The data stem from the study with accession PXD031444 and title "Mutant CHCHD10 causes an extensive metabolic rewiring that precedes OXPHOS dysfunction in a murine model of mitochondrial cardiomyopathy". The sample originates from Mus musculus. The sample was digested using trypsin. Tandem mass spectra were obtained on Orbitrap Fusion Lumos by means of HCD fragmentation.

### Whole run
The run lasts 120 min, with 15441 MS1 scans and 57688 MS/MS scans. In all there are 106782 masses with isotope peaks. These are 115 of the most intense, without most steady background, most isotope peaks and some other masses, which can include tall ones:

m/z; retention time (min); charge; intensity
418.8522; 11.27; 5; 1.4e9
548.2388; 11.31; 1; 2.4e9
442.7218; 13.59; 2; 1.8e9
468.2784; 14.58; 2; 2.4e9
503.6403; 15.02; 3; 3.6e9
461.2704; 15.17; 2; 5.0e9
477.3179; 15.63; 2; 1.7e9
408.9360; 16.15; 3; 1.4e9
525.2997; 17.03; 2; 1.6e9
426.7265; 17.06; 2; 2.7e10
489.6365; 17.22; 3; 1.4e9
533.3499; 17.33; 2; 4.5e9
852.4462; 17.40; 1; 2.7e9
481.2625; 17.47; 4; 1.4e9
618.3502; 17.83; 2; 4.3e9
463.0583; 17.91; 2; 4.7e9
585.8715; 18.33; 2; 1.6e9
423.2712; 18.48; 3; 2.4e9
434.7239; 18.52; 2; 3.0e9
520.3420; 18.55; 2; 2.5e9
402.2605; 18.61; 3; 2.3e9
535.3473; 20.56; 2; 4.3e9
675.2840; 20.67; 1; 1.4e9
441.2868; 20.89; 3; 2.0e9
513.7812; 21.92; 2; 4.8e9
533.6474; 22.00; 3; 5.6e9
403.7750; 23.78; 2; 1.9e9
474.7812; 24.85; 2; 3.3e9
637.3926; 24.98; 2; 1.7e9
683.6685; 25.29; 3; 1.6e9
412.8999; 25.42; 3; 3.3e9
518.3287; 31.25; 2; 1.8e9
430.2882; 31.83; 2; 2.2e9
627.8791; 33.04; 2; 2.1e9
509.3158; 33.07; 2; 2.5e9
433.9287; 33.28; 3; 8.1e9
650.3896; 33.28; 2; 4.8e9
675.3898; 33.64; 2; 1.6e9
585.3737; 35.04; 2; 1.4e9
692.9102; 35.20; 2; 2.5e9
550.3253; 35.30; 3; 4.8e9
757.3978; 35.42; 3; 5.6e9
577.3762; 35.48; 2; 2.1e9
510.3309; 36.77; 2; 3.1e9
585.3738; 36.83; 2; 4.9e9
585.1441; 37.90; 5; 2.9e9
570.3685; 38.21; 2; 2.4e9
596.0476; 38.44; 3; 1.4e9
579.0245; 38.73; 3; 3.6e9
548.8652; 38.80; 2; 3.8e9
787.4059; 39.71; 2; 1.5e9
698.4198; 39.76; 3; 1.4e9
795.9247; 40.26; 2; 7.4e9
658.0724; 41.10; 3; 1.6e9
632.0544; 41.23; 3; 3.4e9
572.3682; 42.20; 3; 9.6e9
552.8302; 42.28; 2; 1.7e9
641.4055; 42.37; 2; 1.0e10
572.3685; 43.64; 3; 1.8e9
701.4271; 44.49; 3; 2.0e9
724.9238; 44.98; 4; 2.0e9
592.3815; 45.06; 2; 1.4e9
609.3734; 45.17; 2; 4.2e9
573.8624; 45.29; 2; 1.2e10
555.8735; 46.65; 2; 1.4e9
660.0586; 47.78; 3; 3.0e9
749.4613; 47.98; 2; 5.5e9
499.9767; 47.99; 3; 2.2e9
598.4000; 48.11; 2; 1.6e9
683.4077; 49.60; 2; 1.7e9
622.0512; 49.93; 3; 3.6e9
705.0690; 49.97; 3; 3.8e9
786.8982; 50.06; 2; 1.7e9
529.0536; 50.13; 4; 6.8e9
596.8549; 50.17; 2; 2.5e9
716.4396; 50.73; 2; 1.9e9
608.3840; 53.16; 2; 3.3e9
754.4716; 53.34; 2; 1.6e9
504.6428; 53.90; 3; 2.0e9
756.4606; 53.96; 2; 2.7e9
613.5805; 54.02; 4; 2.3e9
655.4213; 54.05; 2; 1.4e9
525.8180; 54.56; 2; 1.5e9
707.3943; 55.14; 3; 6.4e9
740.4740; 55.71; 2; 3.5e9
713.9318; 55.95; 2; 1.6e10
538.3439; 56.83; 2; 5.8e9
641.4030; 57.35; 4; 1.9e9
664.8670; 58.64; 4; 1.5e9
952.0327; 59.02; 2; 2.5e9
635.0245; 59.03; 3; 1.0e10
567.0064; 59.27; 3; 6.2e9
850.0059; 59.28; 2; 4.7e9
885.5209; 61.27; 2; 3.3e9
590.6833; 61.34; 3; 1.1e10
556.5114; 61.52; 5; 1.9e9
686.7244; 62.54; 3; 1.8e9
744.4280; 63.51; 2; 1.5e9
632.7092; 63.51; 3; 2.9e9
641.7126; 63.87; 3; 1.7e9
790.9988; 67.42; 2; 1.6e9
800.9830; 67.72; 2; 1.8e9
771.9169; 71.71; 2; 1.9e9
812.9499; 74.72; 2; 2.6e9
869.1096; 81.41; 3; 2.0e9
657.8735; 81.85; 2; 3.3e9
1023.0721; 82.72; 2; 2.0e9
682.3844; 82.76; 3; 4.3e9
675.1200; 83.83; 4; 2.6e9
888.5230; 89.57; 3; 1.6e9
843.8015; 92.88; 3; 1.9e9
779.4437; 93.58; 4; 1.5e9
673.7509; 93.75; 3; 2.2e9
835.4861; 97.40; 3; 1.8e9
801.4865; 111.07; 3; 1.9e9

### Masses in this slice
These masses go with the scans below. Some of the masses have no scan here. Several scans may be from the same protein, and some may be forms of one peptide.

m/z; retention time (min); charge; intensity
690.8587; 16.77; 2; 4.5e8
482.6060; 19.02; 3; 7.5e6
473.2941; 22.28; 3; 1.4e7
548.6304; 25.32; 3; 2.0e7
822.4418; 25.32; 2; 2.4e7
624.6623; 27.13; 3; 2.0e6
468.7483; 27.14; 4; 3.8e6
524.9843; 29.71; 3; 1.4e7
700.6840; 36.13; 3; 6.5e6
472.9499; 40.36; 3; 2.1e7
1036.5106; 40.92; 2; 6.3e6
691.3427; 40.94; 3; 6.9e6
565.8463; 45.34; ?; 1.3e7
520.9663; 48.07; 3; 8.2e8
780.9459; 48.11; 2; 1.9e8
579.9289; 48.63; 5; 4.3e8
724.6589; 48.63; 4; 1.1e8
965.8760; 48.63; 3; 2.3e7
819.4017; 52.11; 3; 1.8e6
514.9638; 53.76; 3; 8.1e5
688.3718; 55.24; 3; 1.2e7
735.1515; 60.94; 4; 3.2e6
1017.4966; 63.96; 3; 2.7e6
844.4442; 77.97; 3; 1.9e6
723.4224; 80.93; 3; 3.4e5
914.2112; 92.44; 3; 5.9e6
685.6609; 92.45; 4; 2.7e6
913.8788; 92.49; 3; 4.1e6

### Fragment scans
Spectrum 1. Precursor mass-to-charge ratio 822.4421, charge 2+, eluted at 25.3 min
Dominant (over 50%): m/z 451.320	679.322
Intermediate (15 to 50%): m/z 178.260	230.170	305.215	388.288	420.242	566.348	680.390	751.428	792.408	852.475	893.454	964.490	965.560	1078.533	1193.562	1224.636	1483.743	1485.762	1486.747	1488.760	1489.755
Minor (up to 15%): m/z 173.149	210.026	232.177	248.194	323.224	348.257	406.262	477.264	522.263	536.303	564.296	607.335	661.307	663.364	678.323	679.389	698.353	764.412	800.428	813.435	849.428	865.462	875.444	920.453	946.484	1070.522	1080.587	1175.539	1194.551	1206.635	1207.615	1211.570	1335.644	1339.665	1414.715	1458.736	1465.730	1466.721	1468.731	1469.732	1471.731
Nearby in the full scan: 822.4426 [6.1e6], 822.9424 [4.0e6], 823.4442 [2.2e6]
Labelled peaks:
451.320	y1 +K[TMTpro]
566.348	y2 +D
680.390	y3 +N
751.428	y4 +A
852.475	y5 +T
965.560	y6 +I
1080.587	y7 +D
1224.636	y9 +GS
420.242	b1 +[TMTpro]-D
477.264	b2 +G
564.296	b3 +S
679.322	b4 +D
792.408	b5 +I
893.454	b6 +T
964.490	b7 +A
1078.533	b8 +N
1193.562	b9 +D
663.364	y3-NH3
1206.635	y9-H2O
1207.615	y9-NH3
661.307	b4-H2O
875.444	b6-H2O
946.484	b7-H2O
536.303	a3
764.412	a5
865.462	a6
813.435	prec-H2O 2+
305.215	whole tag
Assignment: [TMTpro]-DGSDITANDK[TMTpro]
Assignment confidence: near certain, 99%
Alternatives: none

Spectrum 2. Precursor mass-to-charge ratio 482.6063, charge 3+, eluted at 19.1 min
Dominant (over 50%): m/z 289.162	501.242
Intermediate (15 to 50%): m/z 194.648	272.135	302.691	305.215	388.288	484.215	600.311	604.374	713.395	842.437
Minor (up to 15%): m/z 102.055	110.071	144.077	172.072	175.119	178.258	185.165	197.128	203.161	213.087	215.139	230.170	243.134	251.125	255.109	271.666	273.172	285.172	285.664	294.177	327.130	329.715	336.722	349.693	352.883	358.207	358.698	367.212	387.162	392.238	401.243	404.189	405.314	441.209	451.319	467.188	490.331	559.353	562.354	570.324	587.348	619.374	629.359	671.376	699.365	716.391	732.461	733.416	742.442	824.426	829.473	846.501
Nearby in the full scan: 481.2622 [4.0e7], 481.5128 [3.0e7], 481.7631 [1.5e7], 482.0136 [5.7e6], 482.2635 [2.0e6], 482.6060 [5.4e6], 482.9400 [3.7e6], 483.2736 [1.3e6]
Labelled peaks:
175.119	y1 +R
289.162	y2 +N
404.189	y3 +D
501.242	y4 +P
251.125	y4 2+
600.311	y5 +V
713.395	y6 +L
842.437	y7 +E
172.072	b2 +NG
604.374	b3 +K[TMTpro]
302.691	b3 2+
733.416	b4 +E
367.212	b4 2+
846.501	b5 +L
272.135	y2-NH3
387.162	y3-NH3
484.215	y4-NH3
824.426	y7-H2O
629.359	y8-NH3 2+
587.348	b3-NH3
294.177	b3-NH3 2+
716.391	b4-NH3
358.207	b4-H2O 2+
358.698	b4-NH3 2+
829.473	b5-NH3
570.324	b8-H2O 2+
144.077	a2
197.128	int. VP
213.087	int. PD
215.139	int. EL-CO
243.134	int. EL
327.130	int. PDN
490.331	int. GK[TMTpro]
562.354	int. K[TMTpro]E
619.374	int. GK[TMTpro]E
732.461	int. GK[TMTpro]EL
102.055	Imm-E
305.215	whole tag
Assignment: NGK[TMTpro]ELVPDNR
Assignment confidence: near certain, 99%
Alternatives: none

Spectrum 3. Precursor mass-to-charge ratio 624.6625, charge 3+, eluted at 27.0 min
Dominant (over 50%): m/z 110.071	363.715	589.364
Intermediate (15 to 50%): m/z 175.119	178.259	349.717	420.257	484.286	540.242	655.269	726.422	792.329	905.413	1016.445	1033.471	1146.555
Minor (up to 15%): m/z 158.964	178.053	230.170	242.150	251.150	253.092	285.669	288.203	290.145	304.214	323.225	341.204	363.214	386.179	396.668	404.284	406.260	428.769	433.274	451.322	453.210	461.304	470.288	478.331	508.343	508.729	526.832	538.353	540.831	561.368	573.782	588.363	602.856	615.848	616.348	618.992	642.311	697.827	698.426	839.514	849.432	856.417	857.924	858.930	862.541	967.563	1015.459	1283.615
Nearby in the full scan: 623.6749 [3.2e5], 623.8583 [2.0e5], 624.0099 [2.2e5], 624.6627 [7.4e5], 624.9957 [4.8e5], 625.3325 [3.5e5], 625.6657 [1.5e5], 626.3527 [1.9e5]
Labelled peaks:
175.119	y1 +R
290.145	y2 +D
453.210	y3 +Y
540.242	y4 +S
655.269	y5 +D
792.329	y6 +H
396.668	y6 2+
905.413	y7 +L
1033.471	y8 +Q
1146.555	y9 +L
573.782	y9 2+
1283.615	y10 +H
642.311	y10 2+
404.284	b1 +[TMTpro]-V
461.304	b2 +G
589.364	b3 +Q
726.422	b4 +H
363.715	b4 2+
839.514	b5 +L
420.257	b5 2+
967.563	b6 +Q
484.286	b6 2+
540.831	b7 2+ +L
849.432	b12 2+
1015.459	y8-H2O
1016.445	y8-NH3
508.729	y8-NH3 2+
697.827	y11-NH3 2+
561.368	a3
698.426	a4
618.992	prec-NH3 3+
242.150	int. LQ
251.150	int. HL
253.092	int. HD
110.071	Imm-H
Assignment: [TMTpro]-VGQHLQLHDSYDR
Assignment confidence: near certain, 99%
Alternatives: none

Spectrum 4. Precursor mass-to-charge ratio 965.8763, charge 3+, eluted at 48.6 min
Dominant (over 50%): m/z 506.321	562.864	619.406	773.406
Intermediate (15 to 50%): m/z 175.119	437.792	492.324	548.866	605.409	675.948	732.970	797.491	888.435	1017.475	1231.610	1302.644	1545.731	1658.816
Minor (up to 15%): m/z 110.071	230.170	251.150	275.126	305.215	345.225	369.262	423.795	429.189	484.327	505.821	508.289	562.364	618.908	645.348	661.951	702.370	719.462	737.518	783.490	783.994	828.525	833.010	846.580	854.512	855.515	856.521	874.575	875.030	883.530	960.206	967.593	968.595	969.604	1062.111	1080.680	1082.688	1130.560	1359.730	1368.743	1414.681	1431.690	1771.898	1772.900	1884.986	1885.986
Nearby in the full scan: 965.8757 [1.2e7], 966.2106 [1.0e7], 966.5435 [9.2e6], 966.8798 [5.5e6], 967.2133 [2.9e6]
Labelled peaks:
175.119	y1 +R
345.225	y3 +AV
508.289	y4 +Y
645.348	y5 +H
702.370	y6 +G
773.406	y7 +A
888.435	y8 +D
1017.475	y9 +E
1130.560	y10 +L
1231.610	y11 +T
1302.644	y12 +A
1431.690	y13 +E
1545.731	y14 +N
1658.816	y15 +I
1771.898	y16 +I
1884.986	y17 +L
737.518	b1 +[TMTpro]-K[TMTpro]
369.262	b1 2+
874.575	b2 +H
437.792	b2 2+
506.321	b3 2+ +H
562.864	b4 2+ +L
619.406	b5 2+ +I
675.948	b6 2+ +I
732.970	b7 2+ +N
797.491	b8 2+ +E
833.010	b9 2+ +A
883.530	b10 2+ +T
1062.111	b13 2+ +LED
846.580	a2
960.206	prec-NH3 3+
251.150	int. HL
275.126	int. HH
429.189	int. AGHY
110.071	Imm-H
305.215	whole tag
1772.900	y16 isotope
1885.986	y17 isotope
Assignment: [TMTpro]-K[TMTpro]HHLIINEATLEDAGHYAVR
Assignment confidence: near certain, 99%
Alternatives: none

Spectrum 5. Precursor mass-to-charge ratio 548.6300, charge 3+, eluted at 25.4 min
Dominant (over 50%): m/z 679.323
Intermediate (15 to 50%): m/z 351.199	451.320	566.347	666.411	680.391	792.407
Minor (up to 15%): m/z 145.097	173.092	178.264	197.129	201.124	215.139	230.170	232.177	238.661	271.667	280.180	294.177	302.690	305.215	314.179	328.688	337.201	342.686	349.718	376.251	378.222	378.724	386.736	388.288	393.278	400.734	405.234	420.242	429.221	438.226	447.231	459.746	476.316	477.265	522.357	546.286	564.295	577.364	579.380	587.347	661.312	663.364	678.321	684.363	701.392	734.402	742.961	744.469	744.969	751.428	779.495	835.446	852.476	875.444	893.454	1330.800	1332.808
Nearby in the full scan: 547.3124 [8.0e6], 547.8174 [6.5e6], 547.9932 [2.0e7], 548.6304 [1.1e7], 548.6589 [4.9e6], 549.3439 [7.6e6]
Same neutral mass as scan 1, in a different charge state and at about the same time. Shared peaks include that scan's b4, b5, b6, y1, y2, y3, y4 and y5.
Labelled peaks:
451.320	y1 +K[TMTpro]
566.347	y2 +D
680.391	y3 +N
751.428	y4 +A
852.476	y5 +T
420.242	b1 +[TMTpro]-D
477.265	b2 +G
564.295	b3 +S
679.323	b4 +D
792.407	b5 +I
893.454	b6 +T
663.364	y3-NH3
734.402	y4-NH3
835.446	y5-NH3
546.286	b3-H2O
661.312	b4-H2O
875.444	b6-H2O
145.097	int. TA-CO
173.092	int. TA
197.129	int. IT-H2O
215.139	int. IT
305.215	whole tag
Assignment: [TMTpro]-DGSDITANDK[TMTpro]
Assignment confidence: near certain, 99%
Alternatives: none

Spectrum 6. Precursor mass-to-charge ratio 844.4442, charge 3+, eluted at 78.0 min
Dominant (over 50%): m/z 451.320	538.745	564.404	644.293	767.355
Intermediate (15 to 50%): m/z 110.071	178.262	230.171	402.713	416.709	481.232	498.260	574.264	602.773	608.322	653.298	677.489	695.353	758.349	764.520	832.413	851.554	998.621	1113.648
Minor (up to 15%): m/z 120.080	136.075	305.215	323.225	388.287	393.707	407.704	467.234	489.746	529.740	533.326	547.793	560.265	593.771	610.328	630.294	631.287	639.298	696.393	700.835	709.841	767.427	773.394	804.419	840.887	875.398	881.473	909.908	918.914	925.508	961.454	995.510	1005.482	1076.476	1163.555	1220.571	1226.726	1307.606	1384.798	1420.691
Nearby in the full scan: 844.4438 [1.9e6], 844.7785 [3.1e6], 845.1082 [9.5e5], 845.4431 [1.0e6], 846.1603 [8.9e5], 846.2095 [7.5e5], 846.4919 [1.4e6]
Labelled peaks:
451.320	y1 +K[TMTpro]
564.404	y2 +L
677.489	y3 +L
764.520	y4 +S
851.554	y5 +S
998.621	y6 +F
1113.648	y7 +D
1226.726	y8 +L
1384.798	y10 +GT
608.322	b3 +[TMTpro]-TSD
695.353	b4 +S
832.413	b5 +H
416.709	b5 2+
961.454	b6 +E
481.232	b6 2+
1076.476	b7 +D
538.745	b7 2+
574.264	b8 2+ +A
602.773	b9 2+ +G
653.298	b10 2+ +T
709.841	b11 2+ +L
767.355	b12 2+ +D
840.887	b13 2+ +F
407.704	b5-H2O 2+
529.740	b7-H2O 2+
593.771	b9-H2O 2+
644.293	b10-H2O 2+
700.835	b11-H2O 2+
758.349	b12-H2O 2+
875.398	b14-H2O 2+
918.914	b15-H2O 2+
804.419	a5
110.071	Imm-H
120.080	Imm-F
305.215	whole tag
Assignment: [TMTpro]-TSDSHEDAGTLDFSSLLK[TMTpro]
Assignment confidence: near certain, 99%
Alternatives: none

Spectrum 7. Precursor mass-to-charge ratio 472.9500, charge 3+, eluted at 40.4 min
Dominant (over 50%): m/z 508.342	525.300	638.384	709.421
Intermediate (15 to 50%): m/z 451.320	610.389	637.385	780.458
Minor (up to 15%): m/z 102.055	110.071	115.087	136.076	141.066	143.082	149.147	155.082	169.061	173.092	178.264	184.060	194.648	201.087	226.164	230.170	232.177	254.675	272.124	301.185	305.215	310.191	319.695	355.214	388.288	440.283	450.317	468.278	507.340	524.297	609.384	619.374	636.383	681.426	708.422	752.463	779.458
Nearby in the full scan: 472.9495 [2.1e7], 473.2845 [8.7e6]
Labelled peaks:
451.320	y1 +K[TMTpro]
226.164	y1 2+
508.342	y2 +G
254.675	y2 2+
637.385	y3 +E
708.422	y4 +A
779.458	y5 +A
468.278	b1 +[TMTpro]-Y
525.300	b2 +G
638.384	b3 +L
709.421	b4 +A
780.458	b5 +A
619.374	y3-H2O
310.191	y3-H2O 2+
440.283	a1
610.389	a3
681.426	a4
752.463	a5
115.087	int. AA-CO
143.082	int. AA
173.092	int. AE-CO
201.087	int. AE
272.124	int. AAE
102.055	Imm-E
136.076	Imm-Y
305.215	whole tag
Assignment: [TMTpro]-YGLAAEGK[TMTpro]
Assignment confidence: near certain, 99%
Alternatives: none

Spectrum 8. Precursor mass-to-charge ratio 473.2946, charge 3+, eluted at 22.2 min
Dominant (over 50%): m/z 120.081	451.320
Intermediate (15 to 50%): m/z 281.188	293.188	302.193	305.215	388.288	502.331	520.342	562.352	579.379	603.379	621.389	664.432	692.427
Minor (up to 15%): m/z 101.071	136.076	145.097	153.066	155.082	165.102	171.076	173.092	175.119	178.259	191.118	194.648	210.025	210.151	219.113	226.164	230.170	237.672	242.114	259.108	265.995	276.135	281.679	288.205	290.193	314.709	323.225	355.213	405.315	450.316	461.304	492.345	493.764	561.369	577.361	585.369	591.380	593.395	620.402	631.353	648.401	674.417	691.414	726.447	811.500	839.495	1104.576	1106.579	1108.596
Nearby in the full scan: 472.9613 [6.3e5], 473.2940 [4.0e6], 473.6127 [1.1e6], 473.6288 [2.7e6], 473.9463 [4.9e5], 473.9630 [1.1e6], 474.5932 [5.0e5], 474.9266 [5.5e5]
Labelled peaks:
451.320	y1 +K[TMTpro]
226.164	y1 2+
579.379	y2 +Q
290.193	y2 2+
726.447	y3 +F
520.342	b2 +K[TMTpro]S
621.389	b3 +T
692.427	b4 +A
839.495	b5 +F
561.369	y2-H2O
562.352	y2-NH3
281.679	y2-NH3 2+
355.213	y3-NH3 2+
502.331	b2-H2O
603.379	b3-H2O
302.193	b3-H2O 2+
674.417	b4-H2O
405.315	a1
492.345	a2
593.395	a3
664.432	a4
811.500	a5
145.097	int. TA-CO
155.082	int. TA-H2O
173.092	int. TA
191.118	int. AF-CO
219.113	int. AF
276.135	int. FQ
101.071	Imm-Q
120.081	Imm-F
305.215	whole tag
Assignment: K[TMTpro]STAFQK[TMTpro]
Assignment confidence: likely, 65%
Alternatives: none

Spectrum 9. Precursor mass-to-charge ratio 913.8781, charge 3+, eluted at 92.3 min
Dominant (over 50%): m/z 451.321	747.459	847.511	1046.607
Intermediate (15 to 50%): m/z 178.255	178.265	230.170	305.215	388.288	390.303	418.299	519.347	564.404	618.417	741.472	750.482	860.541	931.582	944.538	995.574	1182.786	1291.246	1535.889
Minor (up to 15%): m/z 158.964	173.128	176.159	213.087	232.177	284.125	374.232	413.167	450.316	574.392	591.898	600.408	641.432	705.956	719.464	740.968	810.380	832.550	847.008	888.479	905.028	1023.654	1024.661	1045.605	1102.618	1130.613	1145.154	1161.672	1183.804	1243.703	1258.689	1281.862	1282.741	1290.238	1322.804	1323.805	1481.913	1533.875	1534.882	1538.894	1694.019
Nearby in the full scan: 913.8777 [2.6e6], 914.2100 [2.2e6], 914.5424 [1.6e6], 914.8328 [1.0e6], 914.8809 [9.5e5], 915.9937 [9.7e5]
Labelled peaks:
451.321	y1 +K[TMTpro]
564.404	y2 +L
750.482	y3 +W
1182.786	y4 +K[TMTpro]
591.898	y4 2+
1281.862	y5 +V
641.432	y5 2+
705.956	y6 2+ +E
741.472	y7 2+ +A
1694.019	y9 +PD
847.511	y9 2+
905.028	y10 2+ +D
1161.672	y15 2+
418.299	b1 +[TMTpro]-L
519.347	b2 +T
618.417	b3 +V
747.459	b4 +E
860.541	b5 +L
931.582	b6 +A
1046.607	b7 +D
1258.689	b9 +PD
995.574	b13 2+
1145.154	b15 2+ +WL
600.408	b3-H2O
390.303	a1
719.464	a4
832.550	a5
213.087	int. DP
284.125	int. ADP
413.167	int. PDAE
944.538	int. PDAEVK[TMTpro]
305.215	whole tag
Assignment: [TMTpro]-LTVELADPDAEVK[TMTpro]WLK[TMTpro]
Assignment confidence: near certain, 99%
Alternatives: none

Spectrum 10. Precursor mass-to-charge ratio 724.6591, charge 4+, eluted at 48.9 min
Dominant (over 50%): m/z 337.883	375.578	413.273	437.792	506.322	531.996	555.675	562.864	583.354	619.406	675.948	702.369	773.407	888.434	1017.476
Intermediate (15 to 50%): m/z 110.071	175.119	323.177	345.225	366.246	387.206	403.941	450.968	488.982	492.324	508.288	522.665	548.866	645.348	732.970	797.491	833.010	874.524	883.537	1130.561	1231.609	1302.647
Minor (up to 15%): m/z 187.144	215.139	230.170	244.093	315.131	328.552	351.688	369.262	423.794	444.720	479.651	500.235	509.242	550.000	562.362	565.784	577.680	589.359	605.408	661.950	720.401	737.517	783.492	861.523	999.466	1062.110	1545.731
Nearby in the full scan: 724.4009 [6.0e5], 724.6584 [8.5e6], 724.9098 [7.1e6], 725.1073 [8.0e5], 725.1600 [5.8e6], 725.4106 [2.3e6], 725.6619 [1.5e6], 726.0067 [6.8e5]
Same neutral mass as scan 4, at another charge and at about the same time. The peaks in common include scan 4's y6, y7, y8, y9, y10, y11, y12 and y14.
Labelled peaks:
175.119	y1 +R
345.225	y3 +AV
508.288	y4 +Y
645.348	y5 +H
323.177	y5 2+
702.369	y6 +G
351.688	y6 2+
773.407	y7 +A
387.206	y7 2+
888.434	y8 +D
444.720	y8 2+
1017.476	y9 +E
509.242	y9 2+
1130.561	y10 +L
565.784	y10 2+
1231.609	y11 +T
1302.647	y12 +A
1545.731	y14 +NE
737.517	b1 +[TMTpro]-K[TMTpro]
369.262	b1 2+
437.792	b2 2+ +H
506.322	b3 2+ +H
337.883	b3 3+
562.864	b4 2+ +L
375.578	b4 3+
619.406	b5 2+ +I
413.273	b5 3+
675.948	b6 2+ +I
450.968	b6 3+
732.970	b7 2+ +N
488.982	b7 3+
797.491	b8 2+ +E
531.996	b8 3+
833.010	b9 2+ +A
555.675	b9 3+
883.537	b10 2+ +T
589.359	b10 3+
1062.110	b13 2+ +LED
999.466	y9-H2O
500.235	y9-H2O 2+
874.524	b10-H2O 2+
720.401	prec-NH3 4+
187.144	int. TL-CO
215.139	int. TL
244.093	int. NE
315.131	int. NEA
110.071	Imm-H
Assignment: [TMTpro]-K[TMTpro]HHLIINEATLEDAGHYAVR
Assignment confidence: near certain, 99%
Alternatives: none

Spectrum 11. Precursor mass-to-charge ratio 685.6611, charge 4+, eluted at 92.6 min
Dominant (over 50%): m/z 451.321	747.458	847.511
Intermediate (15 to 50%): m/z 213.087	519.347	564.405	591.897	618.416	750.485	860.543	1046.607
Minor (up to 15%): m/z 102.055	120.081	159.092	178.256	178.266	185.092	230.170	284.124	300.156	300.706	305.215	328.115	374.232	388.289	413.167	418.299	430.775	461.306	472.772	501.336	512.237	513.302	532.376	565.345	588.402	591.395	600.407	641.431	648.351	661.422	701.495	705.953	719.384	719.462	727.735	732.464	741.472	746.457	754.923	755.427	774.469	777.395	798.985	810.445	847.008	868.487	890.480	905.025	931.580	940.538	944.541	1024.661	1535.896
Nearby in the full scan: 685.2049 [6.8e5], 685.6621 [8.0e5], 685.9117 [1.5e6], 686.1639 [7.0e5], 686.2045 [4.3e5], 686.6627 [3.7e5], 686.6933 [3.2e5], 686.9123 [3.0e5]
The same neutral mass as scan 9, at another charge and at about the same time. Recurring here: scan 9's y2, y3, y4 2+, y5 2+, y6 2+, y7 2+, y9 2+ and y10 2+.
Labelled peaks:
451.321	y1 +K[TMTpro]
564.405	y2 +L
750.485	y3 +W
591.897	y4 2+ +K[TMTpro]
641.431	y5 2+ +V
705.953	y6 2+ +E
741.472	y7 2+ +A
798.985	y8 2+ +D
847.511	y9 2+ +P
565.345	y9 3+
905.025	y10 2+ +D
940.538	y11 2+ +A
418.299	b1 +[TMTpro]-L
519.347	b2 +T
618.416	b3 +V
747.458	b4 +E
860.543	b5 +L
931.580	b6 +A
1046.607	b7 +D
732.464	y7-H2O 2+
501.336	b2-H2O
600.407	b3-H2O
719.462	a4
185.092	int. DP-CO
213.087	int. DP
284.124	int. ADP
300.156	int. LAD
328.115	int. DPD
413.167	int. PDAE
512.237	int. PDAEV
532.376	int. VK[TMTpro]
661.422	int. EVK[TMTpro]
944.541	int. PDAEVK[TMTpro]
102.055	Imm-E
159.092	Imm-W
305.215	whole tag
Assignment: [TMTpro]-LTVELADPDAEVK[TMTpro]WLK[TMTpro]
Assignment confidence: near certain, 99%
Alternatives: none

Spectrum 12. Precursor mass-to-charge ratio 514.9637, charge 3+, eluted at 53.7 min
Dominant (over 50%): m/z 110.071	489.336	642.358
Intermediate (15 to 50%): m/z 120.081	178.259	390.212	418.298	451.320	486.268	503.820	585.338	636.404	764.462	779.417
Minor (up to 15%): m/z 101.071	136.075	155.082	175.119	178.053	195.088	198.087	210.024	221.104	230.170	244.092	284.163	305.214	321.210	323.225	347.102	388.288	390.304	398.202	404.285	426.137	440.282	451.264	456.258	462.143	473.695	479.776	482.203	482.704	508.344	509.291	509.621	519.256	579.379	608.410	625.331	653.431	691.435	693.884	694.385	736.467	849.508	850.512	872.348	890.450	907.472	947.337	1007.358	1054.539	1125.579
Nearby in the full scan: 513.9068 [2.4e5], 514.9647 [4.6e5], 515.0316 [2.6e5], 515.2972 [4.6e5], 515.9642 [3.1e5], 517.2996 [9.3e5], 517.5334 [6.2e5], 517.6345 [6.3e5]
Labelled peaks:
175.119	y1 +R
486.268	y4 +TD[Dehydrated]L
585.338	y5 +V
642.358	y6 +G
779.417	y7 +H
390.212	y7 2+
907.472	y8 +Q
1054.539	y9 +F
1125.579	y10 +A
418.298	b1 +[TMTpro]-I
489.336	b2 +A
636.404	b3 +F
764.462	b4 +Q
451.264	b5 2+ +H
479.776	b6 2+ +G
284.163	y5-H2O 2+
625.331	y6-NH3
890.450	y8-NH3
390.304	a1
608.410	a3
736.467	a4
509.291	prec-NH3 3+
195.088	int. HG
101.071	Imm-Q
110.071	Imm-H
120.081	Imm-F
305.214	whole tag
509.621	prec-NH3 3+ isotope
Assignment: [TMTpro]-IAFQHGVTD[Dehydrated]LR
Assignment confidence: toss-up, 55%
Alternatives: [TMTpro]-IAFQHGVT[Dehydrated]DLR - long shot, 35%
Positional isomers that this scan does not fully resolve.

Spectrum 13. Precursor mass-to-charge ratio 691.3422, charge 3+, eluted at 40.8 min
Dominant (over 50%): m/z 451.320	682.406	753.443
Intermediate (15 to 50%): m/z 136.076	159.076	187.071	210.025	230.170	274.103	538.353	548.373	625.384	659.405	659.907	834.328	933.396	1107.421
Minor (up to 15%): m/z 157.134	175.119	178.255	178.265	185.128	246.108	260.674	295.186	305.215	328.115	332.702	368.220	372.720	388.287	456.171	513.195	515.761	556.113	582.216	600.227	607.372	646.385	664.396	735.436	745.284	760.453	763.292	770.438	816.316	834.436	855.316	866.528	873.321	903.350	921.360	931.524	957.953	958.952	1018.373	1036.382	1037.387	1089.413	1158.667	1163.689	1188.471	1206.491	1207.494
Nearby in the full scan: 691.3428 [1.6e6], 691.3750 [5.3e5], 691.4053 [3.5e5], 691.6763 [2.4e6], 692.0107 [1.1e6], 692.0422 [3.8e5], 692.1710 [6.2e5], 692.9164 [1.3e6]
Labelled peaks:
451.320	y1 +K[TMTpro]
538.353	y2 +S
625.384	y3 +S
682.406	y4 +G
753.443	y5 +A
866.528	y6 +I
187.071	b2 +DA
274.103	b3 +S
873.321	b9
1036.382	b10 +Y
1107.421	b11 +A
1206.491	b12 +V
260.674	y2-H2O 2+
607.372	y3-H2O
664.396	y4-H2O
332.702	y4-H2O 2+
735.436	y5-H2O
368.220	y5-H2O 2+
855.316	b9-H2O
1018.373	b10-H2O
1089.413	b11-H2O
1188.471	b12-H2O
159.076	a2
246.108	a3
157.134	int. IA-CO
185.128	int. IA
328.115	int. PDD
456.171	int. PDDQ
513.195	int. PDDQG
600.227	int. PDDQGS
136.076	Imm-Y
305.215	whole tag
1207.494	b12 isotope
Assignment: DASPDDQGSYAVIAGSSK[TMTpro]
Assignment confidence: near certain, 99%
Alternatives: none

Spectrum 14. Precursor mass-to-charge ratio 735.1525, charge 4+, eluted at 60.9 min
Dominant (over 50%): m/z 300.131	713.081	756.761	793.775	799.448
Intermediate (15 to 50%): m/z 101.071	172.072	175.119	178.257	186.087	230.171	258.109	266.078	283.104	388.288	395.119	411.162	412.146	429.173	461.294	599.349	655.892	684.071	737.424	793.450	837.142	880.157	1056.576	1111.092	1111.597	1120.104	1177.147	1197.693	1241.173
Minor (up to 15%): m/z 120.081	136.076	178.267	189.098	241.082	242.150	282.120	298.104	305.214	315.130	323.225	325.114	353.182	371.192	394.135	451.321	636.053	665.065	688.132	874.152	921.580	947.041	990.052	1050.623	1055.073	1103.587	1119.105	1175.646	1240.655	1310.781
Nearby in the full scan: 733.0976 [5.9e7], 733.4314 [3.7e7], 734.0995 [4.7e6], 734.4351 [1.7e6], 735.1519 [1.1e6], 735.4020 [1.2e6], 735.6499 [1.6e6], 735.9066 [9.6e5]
Labelled peaks:
175.119	y1 +R
921.580	y6
461.294	y6 2+
1050.623	y7 +E
1197.693	y8 +F
599.349	y8 2+
1310.781	y9 +I
655.892	y9 2+
737.424	y10 2+ +Y
636.053	y11 3+ +K[TMTpro]
665.065	y12 3+ +S
684.071	y13 3+ +G
713.081	y14 3+ +S
756.761	y15 3+ +M
799.448	y16 3+ +Q
837.142	y17 3+ +I
880.157	y18 3+ +E
172.072	b2 +NG
300.131	b3 +Q
429.173	b4 +E
282.120	b3-H2O
283.104	b3-NH3
411.162	b4-H2O
412.146	b4-NH3
186.087	int. GQ
242.150	int. IQ
258.109	int. QE
315.130	int. GQE
353.182	int. QEI-H2O
371.192	int. QEI
101.071	Imm-Q
120.081	Imm-F
136.076	Imm-Y
305.214	whole tag
Assignment: NGQEIQMSGSK[TMTpro]YIFESVGAK[TMTpro]R
Assignment confidence: near certain, 99%
Alternatives: none

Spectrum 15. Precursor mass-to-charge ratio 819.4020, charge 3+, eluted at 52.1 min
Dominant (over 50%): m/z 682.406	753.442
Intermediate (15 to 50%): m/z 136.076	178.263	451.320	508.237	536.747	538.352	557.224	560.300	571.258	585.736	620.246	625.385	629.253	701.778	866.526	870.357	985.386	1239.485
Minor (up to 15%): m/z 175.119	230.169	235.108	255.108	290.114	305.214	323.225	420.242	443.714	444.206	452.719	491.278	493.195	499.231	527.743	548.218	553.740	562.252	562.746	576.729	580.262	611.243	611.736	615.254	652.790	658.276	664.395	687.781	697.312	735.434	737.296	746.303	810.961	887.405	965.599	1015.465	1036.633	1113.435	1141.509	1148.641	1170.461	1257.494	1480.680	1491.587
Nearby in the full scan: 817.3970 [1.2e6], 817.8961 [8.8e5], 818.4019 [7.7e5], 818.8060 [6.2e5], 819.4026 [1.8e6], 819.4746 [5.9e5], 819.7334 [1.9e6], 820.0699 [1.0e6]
Against scan 13, this peptide measures about 384.18 Da heavier. Shared peaks include scan 13's y1, y2, y3, y4, y5 and y6. Moved by the same mass: that scan's b3 to 658.276, b9 to 1257.494, b11 to 1491.587.
Labelled peaks:
451.320	y1 +K[TMTpro]
538.352	y2 +S
625.385	y3 +S
682.406	y4 +G
753.442	y5 +A
866.526	y6 +I
965.599	y7 +V
1036.633	y8 +A
420.242	b1 +[TMTpro]-D
491.278	b2 +A
658.276	b3 +S[Phospho]
870.357	b5 +PD
985.386	b6 +D
1113.435	b7 +Q
1170.461	b8 +G
1257.494	b9 +S
1491.587	b11 +YA
664.395	y4-H2O
735.434	y5-H2O
560.300	b3-H3PO4
887.405	b6-H3PO4
1015.465	b7-H3PO4
1239.485	b9-H2O
235.108	int. YA
136.076	Imm-Y
305.214	whole tag
Assignment: [TMTpro]-DAS[Phospho]PDDQGSYAVIAGSSK[TMTpro]
Assignment confidence: near certain, 99%
Alternatives: none

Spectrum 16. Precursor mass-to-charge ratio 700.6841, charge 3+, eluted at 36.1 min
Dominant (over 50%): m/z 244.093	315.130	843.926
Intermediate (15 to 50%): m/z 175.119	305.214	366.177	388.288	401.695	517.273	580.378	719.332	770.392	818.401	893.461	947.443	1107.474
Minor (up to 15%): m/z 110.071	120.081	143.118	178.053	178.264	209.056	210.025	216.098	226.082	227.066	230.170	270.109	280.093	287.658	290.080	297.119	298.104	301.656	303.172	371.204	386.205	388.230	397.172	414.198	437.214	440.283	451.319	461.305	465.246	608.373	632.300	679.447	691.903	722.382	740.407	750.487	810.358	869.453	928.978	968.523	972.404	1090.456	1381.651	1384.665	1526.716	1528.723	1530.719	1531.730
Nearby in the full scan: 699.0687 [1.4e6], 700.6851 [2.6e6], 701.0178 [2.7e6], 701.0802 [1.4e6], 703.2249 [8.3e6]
Labelled peaks:
175.119	y1 +R
388.230	y3 +NV
517.273	y4 +E
632.300	y5 +D
719.332	y6 +S
818.401	y7 +V
947.443	y8 +E
1107.474	y9 +C[Carbamidomethyl]
770.392	y10 2+ +K[TMTpro]
843.926	y11 2+ +F
893.461	y12 2+ +V
928.978	y13 2+ +A
244.093	b2 +DQ
315.130	b3 +A
414.198	b4 +V
371.204	y3-NH3
1090.456	y9-NH3
226.082	b2-H2O
227.066	b2-NH3
297.119	b3-H2O
298.104	b3-NH3
397.172	b4-NH3
216.098	a2
386.205	a4
290.080	int. C[Carbamidomethyl]E
580.378	int. FK[TMTpro]
679.447	int. VFK[TMTpro]
722.382	int. K[TMTpro]C[Carbamidomethyl]E
740.407	int. FK[TMTpro]C[Carbamidomethyl]
750.487	int. AVFK[TMTpro]
869.453	int. FK[TMTpro]C[Carbamidomethyl]E
120.081	Imm-F
305.214	whole tag
Assignment: DQAVFK[TMTpro]C[Carbamidomethyl]EVSDENVR
Assignment confidence: near certain, 99%
Alternatives: none

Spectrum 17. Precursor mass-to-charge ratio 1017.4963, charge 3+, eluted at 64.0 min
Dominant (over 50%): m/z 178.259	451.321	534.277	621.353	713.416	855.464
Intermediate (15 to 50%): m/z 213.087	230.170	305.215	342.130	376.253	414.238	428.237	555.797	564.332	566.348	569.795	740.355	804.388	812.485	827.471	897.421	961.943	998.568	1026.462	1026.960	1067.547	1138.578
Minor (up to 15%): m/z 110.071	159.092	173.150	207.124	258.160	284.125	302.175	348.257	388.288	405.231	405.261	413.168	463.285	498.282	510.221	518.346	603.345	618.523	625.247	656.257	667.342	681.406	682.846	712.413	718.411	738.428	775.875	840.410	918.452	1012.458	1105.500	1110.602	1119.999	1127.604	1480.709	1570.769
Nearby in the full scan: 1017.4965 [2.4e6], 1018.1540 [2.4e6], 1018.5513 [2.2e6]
Labelled peaks:
451.321	y1 +K[TMTpro]
566.348	y2 +D
713.416	y3 +F
812.485	y4 +V
998.568	y5 +W
1127.604	y6 +E
1570.769	y11
376.253	b1 +[TMTpro]-A
463.285	b2 +S
564.332	b3 +T
621.353	b4 +G
718.411	b5 +P
855.464	b6 +H
428.237	b6 2+
1067.547	b8 +PD
534.277	b8 2+
1138.578	b9 +A
569.795	b9 2+
682.846	b11 2+ +PE
740.355	b12 2+ +D
775.875	b13 2+ +A
804.388	b14 2+ +G
897.421	b16 2+ +AD
961.943	b17 2+ +E
1026.462	b18 2+ +E
555.797	y6-NH3 2+
603.345	b4-H2O
348.257	a1
827.471	a6
213.087	int. PD
284.125	int. PDA
342.130	int. PED
413.168	int. DAPE
510.221	int. PDAPE
625.247	int. PDAPED
110.071	Imm-H
159.092	Imm-W
305.215	whole tag
1026.960	b18 2+ isotope
Assignment: [TMTpro]-ASTGPHPDAPEDAGADEEWVFDK[TMTpro] at M+1
Assignment confidence: near certain, 99%
Alternatives: none

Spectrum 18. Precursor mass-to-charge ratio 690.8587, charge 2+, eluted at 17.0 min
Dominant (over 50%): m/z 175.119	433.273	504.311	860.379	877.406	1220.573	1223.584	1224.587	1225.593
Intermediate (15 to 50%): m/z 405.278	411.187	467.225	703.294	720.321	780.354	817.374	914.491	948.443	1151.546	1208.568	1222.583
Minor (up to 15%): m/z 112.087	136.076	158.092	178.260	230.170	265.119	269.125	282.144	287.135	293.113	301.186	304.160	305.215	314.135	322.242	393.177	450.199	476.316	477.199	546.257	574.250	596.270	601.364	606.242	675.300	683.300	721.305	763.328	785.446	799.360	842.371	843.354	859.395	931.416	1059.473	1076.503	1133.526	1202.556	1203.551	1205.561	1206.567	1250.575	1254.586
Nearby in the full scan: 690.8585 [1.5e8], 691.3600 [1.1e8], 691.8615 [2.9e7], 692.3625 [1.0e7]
Labelled peaks:
175.119	y1 +R
304.160	y2 +E
467.225	y3 +Y
596.270	y4 +E
683.300	y5 +S
780.354	y6 +P
877.406	y7 +P
948.443	y8 +A
433.273	b1 +[TMTpro]-Q
504.311	b2 +A
601.364	b3 +P
785.446	b5 +PS
914.491	b6 +E
158.092	y1-NH3
287.135	y2-NH3
450.199	y3-NH3
763.328	y6-NH3
859.395	y7-H2O
860.379	y7-NH3
931.416	y8-NH3
405.278	a1
476.316	a2
265.119	int. EY-CO
282.144	int. PPS
293.113	int. EY
314.135	int. PSE
411.187	int. PPSE
477.199	int. PSEY
574.250	int. PPSEY
606.242	int. PSEYE
703.294	int. PPSEYE
112.087	Imm-R-NH3
136.076	Imm-Y
305.215	whole tag
Assignment: [TMTpro]-QAPPSEYER
Assignment confidence: near certain, 99%
Alternatives: none

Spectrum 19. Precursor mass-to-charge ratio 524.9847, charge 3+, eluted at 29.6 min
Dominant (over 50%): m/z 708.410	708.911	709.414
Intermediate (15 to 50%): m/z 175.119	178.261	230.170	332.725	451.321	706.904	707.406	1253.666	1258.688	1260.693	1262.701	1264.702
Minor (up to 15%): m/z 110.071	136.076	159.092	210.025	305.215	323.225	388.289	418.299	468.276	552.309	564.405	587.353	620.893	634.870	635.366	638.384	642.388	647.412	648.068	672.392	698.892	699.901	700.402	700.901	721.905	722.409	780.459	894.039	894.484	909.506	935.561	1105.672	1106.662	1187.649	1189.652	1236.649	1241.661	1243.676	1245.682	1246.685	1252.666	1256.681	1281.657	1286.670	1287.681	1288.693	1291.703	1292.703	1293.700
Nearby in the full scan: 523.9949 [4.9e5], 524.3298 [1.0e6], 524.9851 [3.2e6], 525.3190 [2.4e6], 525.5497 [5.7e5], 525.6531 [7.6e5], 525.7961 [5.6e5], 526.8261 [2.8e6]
Compared with scan 7, this peptide measures about 156.10 Da heavier. Shared peaks include scan 7's b1, b3 and b5. Shifted by that mass, divided by the ion's charge: that scan's y2 2+ to 332.725 (y3 2+ here), y5 to 935.561 (y6 here).
Labelled peaks:
175.119	y1 +R
332.725	y3 2+ +GK[TMTpro]
935.561	y6 +AAE
1105.672	y8 +GL
468.276	b1 +[TMTpro]-Y
638.384	b3 +GL
780.459	b5 +AA
909.506	b6 +E
647.412	y3-NH3
136.076	Imm-Y
305.215	whole tag
Assignment: [TMTpro]-YGLAAEGK[TMTpro]R
Assignment confidence: near certain, 99%
Alternatives: none

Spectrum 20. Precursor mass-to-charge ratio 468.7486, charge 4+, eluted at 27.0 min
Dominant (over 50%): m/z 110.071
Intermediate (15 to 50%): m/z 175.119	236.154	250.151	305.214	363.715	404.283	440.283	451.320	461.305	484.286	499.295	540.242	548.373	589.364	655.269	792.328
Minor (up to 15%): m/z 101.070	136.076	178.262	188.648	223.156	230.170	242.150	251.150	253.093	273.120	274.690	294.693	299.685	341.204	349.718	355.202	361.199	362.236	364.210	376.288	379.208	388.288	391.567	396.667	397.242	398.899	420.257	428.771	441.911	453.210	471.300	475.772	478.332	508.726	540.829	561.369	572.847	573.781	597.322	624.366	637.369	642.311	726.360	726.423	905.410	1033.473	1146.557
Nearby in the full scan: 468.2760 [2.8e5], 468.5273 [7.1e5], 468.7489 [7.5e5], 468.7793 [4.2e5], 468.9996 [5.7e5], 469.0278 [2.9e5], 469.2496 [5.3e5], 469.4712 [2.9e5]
The same neutral mass as scan 3, at another charge and at about the same time. Shared peaks include that scan's y5, y6, y6 2+, y7, y8, y9, y9 2+ and y10 2+.
Labelled peaks:
175.119	y1 +R
453.210	y3 +YD
540.242	y4 +S
655.269	y5 +D
792.328	y6 +H
396.667	y6 2+
905.410	y7 +L
1033.473	y8 +Q
1146.557	y9 +L
573.781	y9 2+
642.311	y10 2+ +H
404.283	b1 +[TMTpro]-V
461.305	b2 +G
589.364	b3 +Q
726.423	b4 +H
363.715	b4 2+
420.257	b5 2+ +L
484.286	b6 2+ +Q
540.829	b7 2+ +L
273.120	y2-NH3
508.726	y8-NH3 2+
355.202	b4-NH3 2+
475.772	b6-NH3 2+
376.288	a1
561.369	a3
223.156	int. HL-CO
242.150	int. LQ
251.150	int. HL
253.093	int. HD
379.208	int. QHL
101.070	Imm-Q
110.071	Imm-H
136.076	Imm-Y
305.214	whole tag
Assignment: [TMTpro]-VGQHLQLHDSYDR
Assignment confidence: near certain, 99%
Alternatives: none

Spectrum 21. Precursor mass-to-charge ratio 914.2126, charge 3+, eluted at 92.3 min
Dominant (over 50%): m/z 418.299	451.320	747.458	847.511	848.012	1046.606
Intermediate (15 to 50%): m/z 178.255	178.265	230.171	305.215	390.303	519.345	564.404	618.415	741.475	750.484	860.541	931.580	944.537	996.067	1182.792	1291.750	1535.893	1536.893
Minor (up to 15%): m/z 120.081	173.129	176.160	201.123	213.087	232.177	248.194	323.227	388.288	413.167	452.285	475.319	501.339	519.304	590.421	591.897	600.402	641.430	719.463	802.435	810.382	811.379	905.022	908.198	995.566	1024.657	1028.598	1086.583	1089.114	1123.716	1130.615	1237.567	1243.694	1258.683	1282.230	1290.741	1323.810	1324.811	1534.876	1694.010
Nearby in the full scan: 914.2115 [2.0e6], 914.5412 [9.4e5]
Labelled peaks:
451.320	y1 +K[TMTpro]
564.404	y2 +L
750.484	y3 +W
1182.792	y4 +K[TMTpro]
591.897	y4 2+
641.430	y5 2+ +V
741.475	y7 2+ +AE
1694.010	y9 +PD
847.511	y9 2+
905.022	y10 2+ +D
418.299	b1 +[TMTpro]-L
519.345	b2 +T
618.415	b3 +V
747.458	b4 +E
860.541	b5 +L
931.580	b6 +A
1046.606	b7 +D
1258.683	b9 +PD
995.566	b13 2+
501.339	b2-H2O
600.402	b3-H2O
1028.598	b7-H2O
390.303	a1
590.421	a3
719.463	a4
908.198	prec-NH3 3+
173.129	int. TV-CO
201.123	int. TV
213.087	int. DP
413.167	int. PDAE
944.537	int. PDAEVK[TMTpro]
305.215	whole tag
848.012	y9 2+ isotope
996.067	b13 2+ isotope
Assignment: [TMTpro]-LTVELADPDAEVK[TMTpro]WLK[TMTpro] at M+1
Assignment confidence: near certain, 99%
Alternatives: none

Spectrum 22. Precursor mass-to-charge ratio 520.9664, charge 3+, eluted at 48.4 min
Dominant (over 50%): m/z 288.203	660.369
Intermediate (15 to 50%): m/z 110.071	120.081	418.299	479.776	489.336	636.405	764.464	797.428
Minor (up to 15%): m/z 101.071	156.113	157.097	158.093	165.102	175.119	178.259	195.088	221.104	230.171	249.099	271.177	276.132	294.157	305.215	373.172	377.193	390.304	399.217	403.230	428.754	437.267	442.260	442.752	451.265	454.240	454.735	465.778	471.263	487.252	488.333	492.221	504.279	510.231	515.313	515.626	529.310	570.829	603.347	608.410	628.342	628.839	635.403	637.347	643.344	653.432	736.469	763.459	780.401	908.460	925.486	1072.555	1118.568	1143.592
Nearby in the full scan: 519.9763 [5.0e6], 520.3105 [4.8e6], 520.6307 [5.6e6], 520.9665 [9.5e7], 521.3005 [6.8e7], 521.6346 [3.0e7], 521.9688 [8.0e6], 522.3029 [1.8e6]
Labelled peaks:
175.119	y1 +R
288.203	y2 +L
403.230	y3 +D
504.279	y4 +T
603.347	y5 +V
660.369	y6 +G
797.428	y7 +H
399.217	y7 2+
925.486	y8 +Q
1072.555	y9 +F
1143.592	y10 +A
418.299	b1 +[TMTpro]-I
489.336	b2 +A
636.405	b3 +F
764.464	b4 +Q
451.265	b5 2+ +H
479.776	b6 2+ +G
529.310	b7 2+ +V
637.347	b9 2+ +TD
158.093	y1-NH3
271.177	y2-NH3
487.252	y4-NH3
643.344	y6-NH3
780.401	y7-NH3
908.460	y8-NH3
454.240	y8-H2O 2+
454.735	y8-NH3 2+
442.260	b5-H2O 2+
442.752	b5-NH3 2+
471.263	b6-NH3 2+
570.829	b8-H2O 2+
628.342	b9-H2O 2+
628.839	b9-NH3 2+
390.304	a1
608.410	a3
736.469	a4
157.097	int. GV
195.088	int. HG
294.157	int. HGV
373.172	int. GVTD
101.071	Imm-Q
110.071	Imm-H
120.081	Imm-F
305.215	whole tag
Assignment: [TMTpro]-IAFQHGVTDLR
Assignment confidence: near certain, 99%
Alternatives: none

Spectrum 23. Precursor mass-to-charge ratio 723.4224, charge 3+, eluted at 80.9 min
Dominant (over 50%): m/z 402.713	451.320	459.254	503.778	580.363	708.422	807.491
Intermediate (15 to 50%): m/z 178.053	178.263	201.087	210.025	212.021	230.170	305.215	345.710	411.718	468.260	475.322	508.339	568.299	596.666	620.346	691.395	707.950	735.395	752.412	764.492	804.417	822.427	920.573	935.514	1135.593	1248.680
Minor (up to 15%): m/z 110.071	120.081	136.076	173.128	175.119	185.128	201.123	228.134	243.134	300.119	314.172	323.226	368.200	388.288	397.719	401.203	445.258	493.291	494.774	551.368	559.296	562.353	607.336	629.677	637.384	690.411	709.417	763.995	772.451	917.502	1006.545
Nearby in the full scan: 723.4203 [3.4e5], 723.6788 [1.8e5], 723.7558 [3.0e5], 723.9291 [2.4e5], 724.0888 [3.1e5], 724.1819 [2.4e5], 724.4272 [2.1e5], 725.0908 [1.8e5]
Labelled peaks:
451.320	y1 +K[TMTpro]
580.363	y2 +E
708.422	y3 +Q
807.491	y4 +V
920.573	y5 +I
493.291	b2 +[TMTpro]-TS
607.336	b4 +GG
735.395	b5 +Q
822.427	b6 +S
935.514	b7 +L
1006.545	b8 +A
1135.593	b9 +E
1248.680	b10 +L
562.353	y2-H2O
690.411	y3-H2O
691.395	y3-NH3
345.710	y3-H2O 2+
772.451	y11-H2O 2+
804.417	b6-H2O
917.502	b7-H2O
173.128	int. SL-CO
185.128	int. LA
201.087	int. AE
201.123	int. SL
228.134	int. VQ
243.134	int. EL
314.172	int. LAE
401.203	int. SLAE
305.215	whole tag
Assignment: [TMTpro]-TSGGQSLAELIVQEK[TMTpro]
Assignment confidence: near certain, 99%
Alternatives: none

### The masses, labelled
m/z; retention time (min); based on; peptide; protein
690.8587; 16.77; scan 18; [TMTpro]-QAPPSEYER; Mybpc3
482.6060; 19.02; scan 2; NGK[TMTpro]ELVPDNR; Mybpc3
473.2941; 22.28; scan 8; K[TMTpro]STAFQK[TMTpro] (uncertain); Mybpc3, if the peptide is right
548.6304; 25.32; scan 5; [TMTpro]-DGSDITANDK[TMTpro]; Mybpc3
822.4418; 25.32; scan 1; [TMTpro]-DGSDITANDK[TMTpro]; Mybpc3
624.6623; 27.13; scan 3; [TMTpro]-VGQHLQLHDSYDR; Mybpc3
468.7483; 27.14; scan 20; [TMTpro]-VGQHLQLHDSYDR; Mybpc3
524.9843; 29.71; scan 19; [TMTpro]-YGLAAEGK[TMTpro]R; Mybpc3
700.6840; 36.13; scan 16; DQAVFK[TMTpro]C[Carbamidomethyl]EVSDENVR; Mybpc3
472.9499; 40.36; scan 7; [TMTpro]-YGLAAEGK[TMTpro]; Mybpc3
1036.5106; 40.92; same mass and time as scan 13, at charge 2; DASPDDQGSYAVIAGSSK[TMTpro]; Mybpc3
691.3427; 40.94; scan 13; DASPDDQGSYAVIAGSSK[TMTpro]; Mybpc3
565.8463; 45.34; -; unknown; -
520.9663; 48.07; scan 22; [TMTpro]-IAFQHGVTDLR; a variant or close relative of Mybpc3
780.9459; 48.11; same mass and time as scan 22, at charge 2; [TMTpro]-IAFQHGVTDLR; a variant or close relative of Mybpc3
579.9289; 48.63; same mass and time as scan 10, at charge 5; [TMTpro]-K[TMTpro]HHLIINEATLEDAGHYAVR; Mybpc3
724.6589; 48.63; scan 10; [TMTpro]-K[TMTpro]HHLIINEATLEDAGHYAVR; Mybpc3
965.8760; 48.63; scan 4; [TMTpro]-K[TMTpro]HHLIINEATLEDAGHYAVR; Mybpc3
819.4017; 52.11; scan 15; [TMTpro]-DAS[Phospho]PDDQGSYAVIAGSSK[TMTpro]; Mybpc3
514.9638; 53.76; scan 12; [TMTpro]-IAFQHGVTD[Dehydrated]LR (site uncertain); a variant or close relative of Mybpc3
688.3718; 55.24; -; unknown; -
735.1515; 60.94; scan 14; NGQEIQMSGSK[TMTpro]YIFESVGAK[TMTpro]R; Mybpc3
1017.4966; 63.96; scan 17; [TMTpro]-ASTGPHPDAPEDAGADEEWVFDK[TMTpro] at M+1; a variant or close relative of Mybpc3
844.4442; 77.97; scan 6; [TMTpro]-TSDSHEDAGTLDFSSLLK[TMTpro]; a variant or close relative of Mybpc3
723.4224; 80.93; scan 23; [TMTpro]-TSGGQSLAELIVQEK[TMTpro]; Mybpc3
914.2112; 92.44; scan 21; [TMTpro]-LTVELADPDAEVK[TMTpro]WLK[TMTpro] at M+1; Mybpc3
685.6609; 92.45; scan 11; [TMTpro]-LTVELADPDAEVK[TMTpro]WLK[TMTpro]; Mybpc3
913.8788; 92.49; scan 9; [TMTpro]-LTVELADPDAEVK[TMTpro]WLK[TMTpro]; Mybpc3

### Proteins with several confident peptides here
- Scans 1, 2, 3, 4, 5, 6, 7, 9, 10, 11, 12, 13, 14, 15, 16, 17, 18, 19, 20, 21, 22 and 23: 15 peptides of Myosin-binding protein C, cardiac-type (Mybpc3, O70468) or of its close relatives. Scan 8 may belong here too.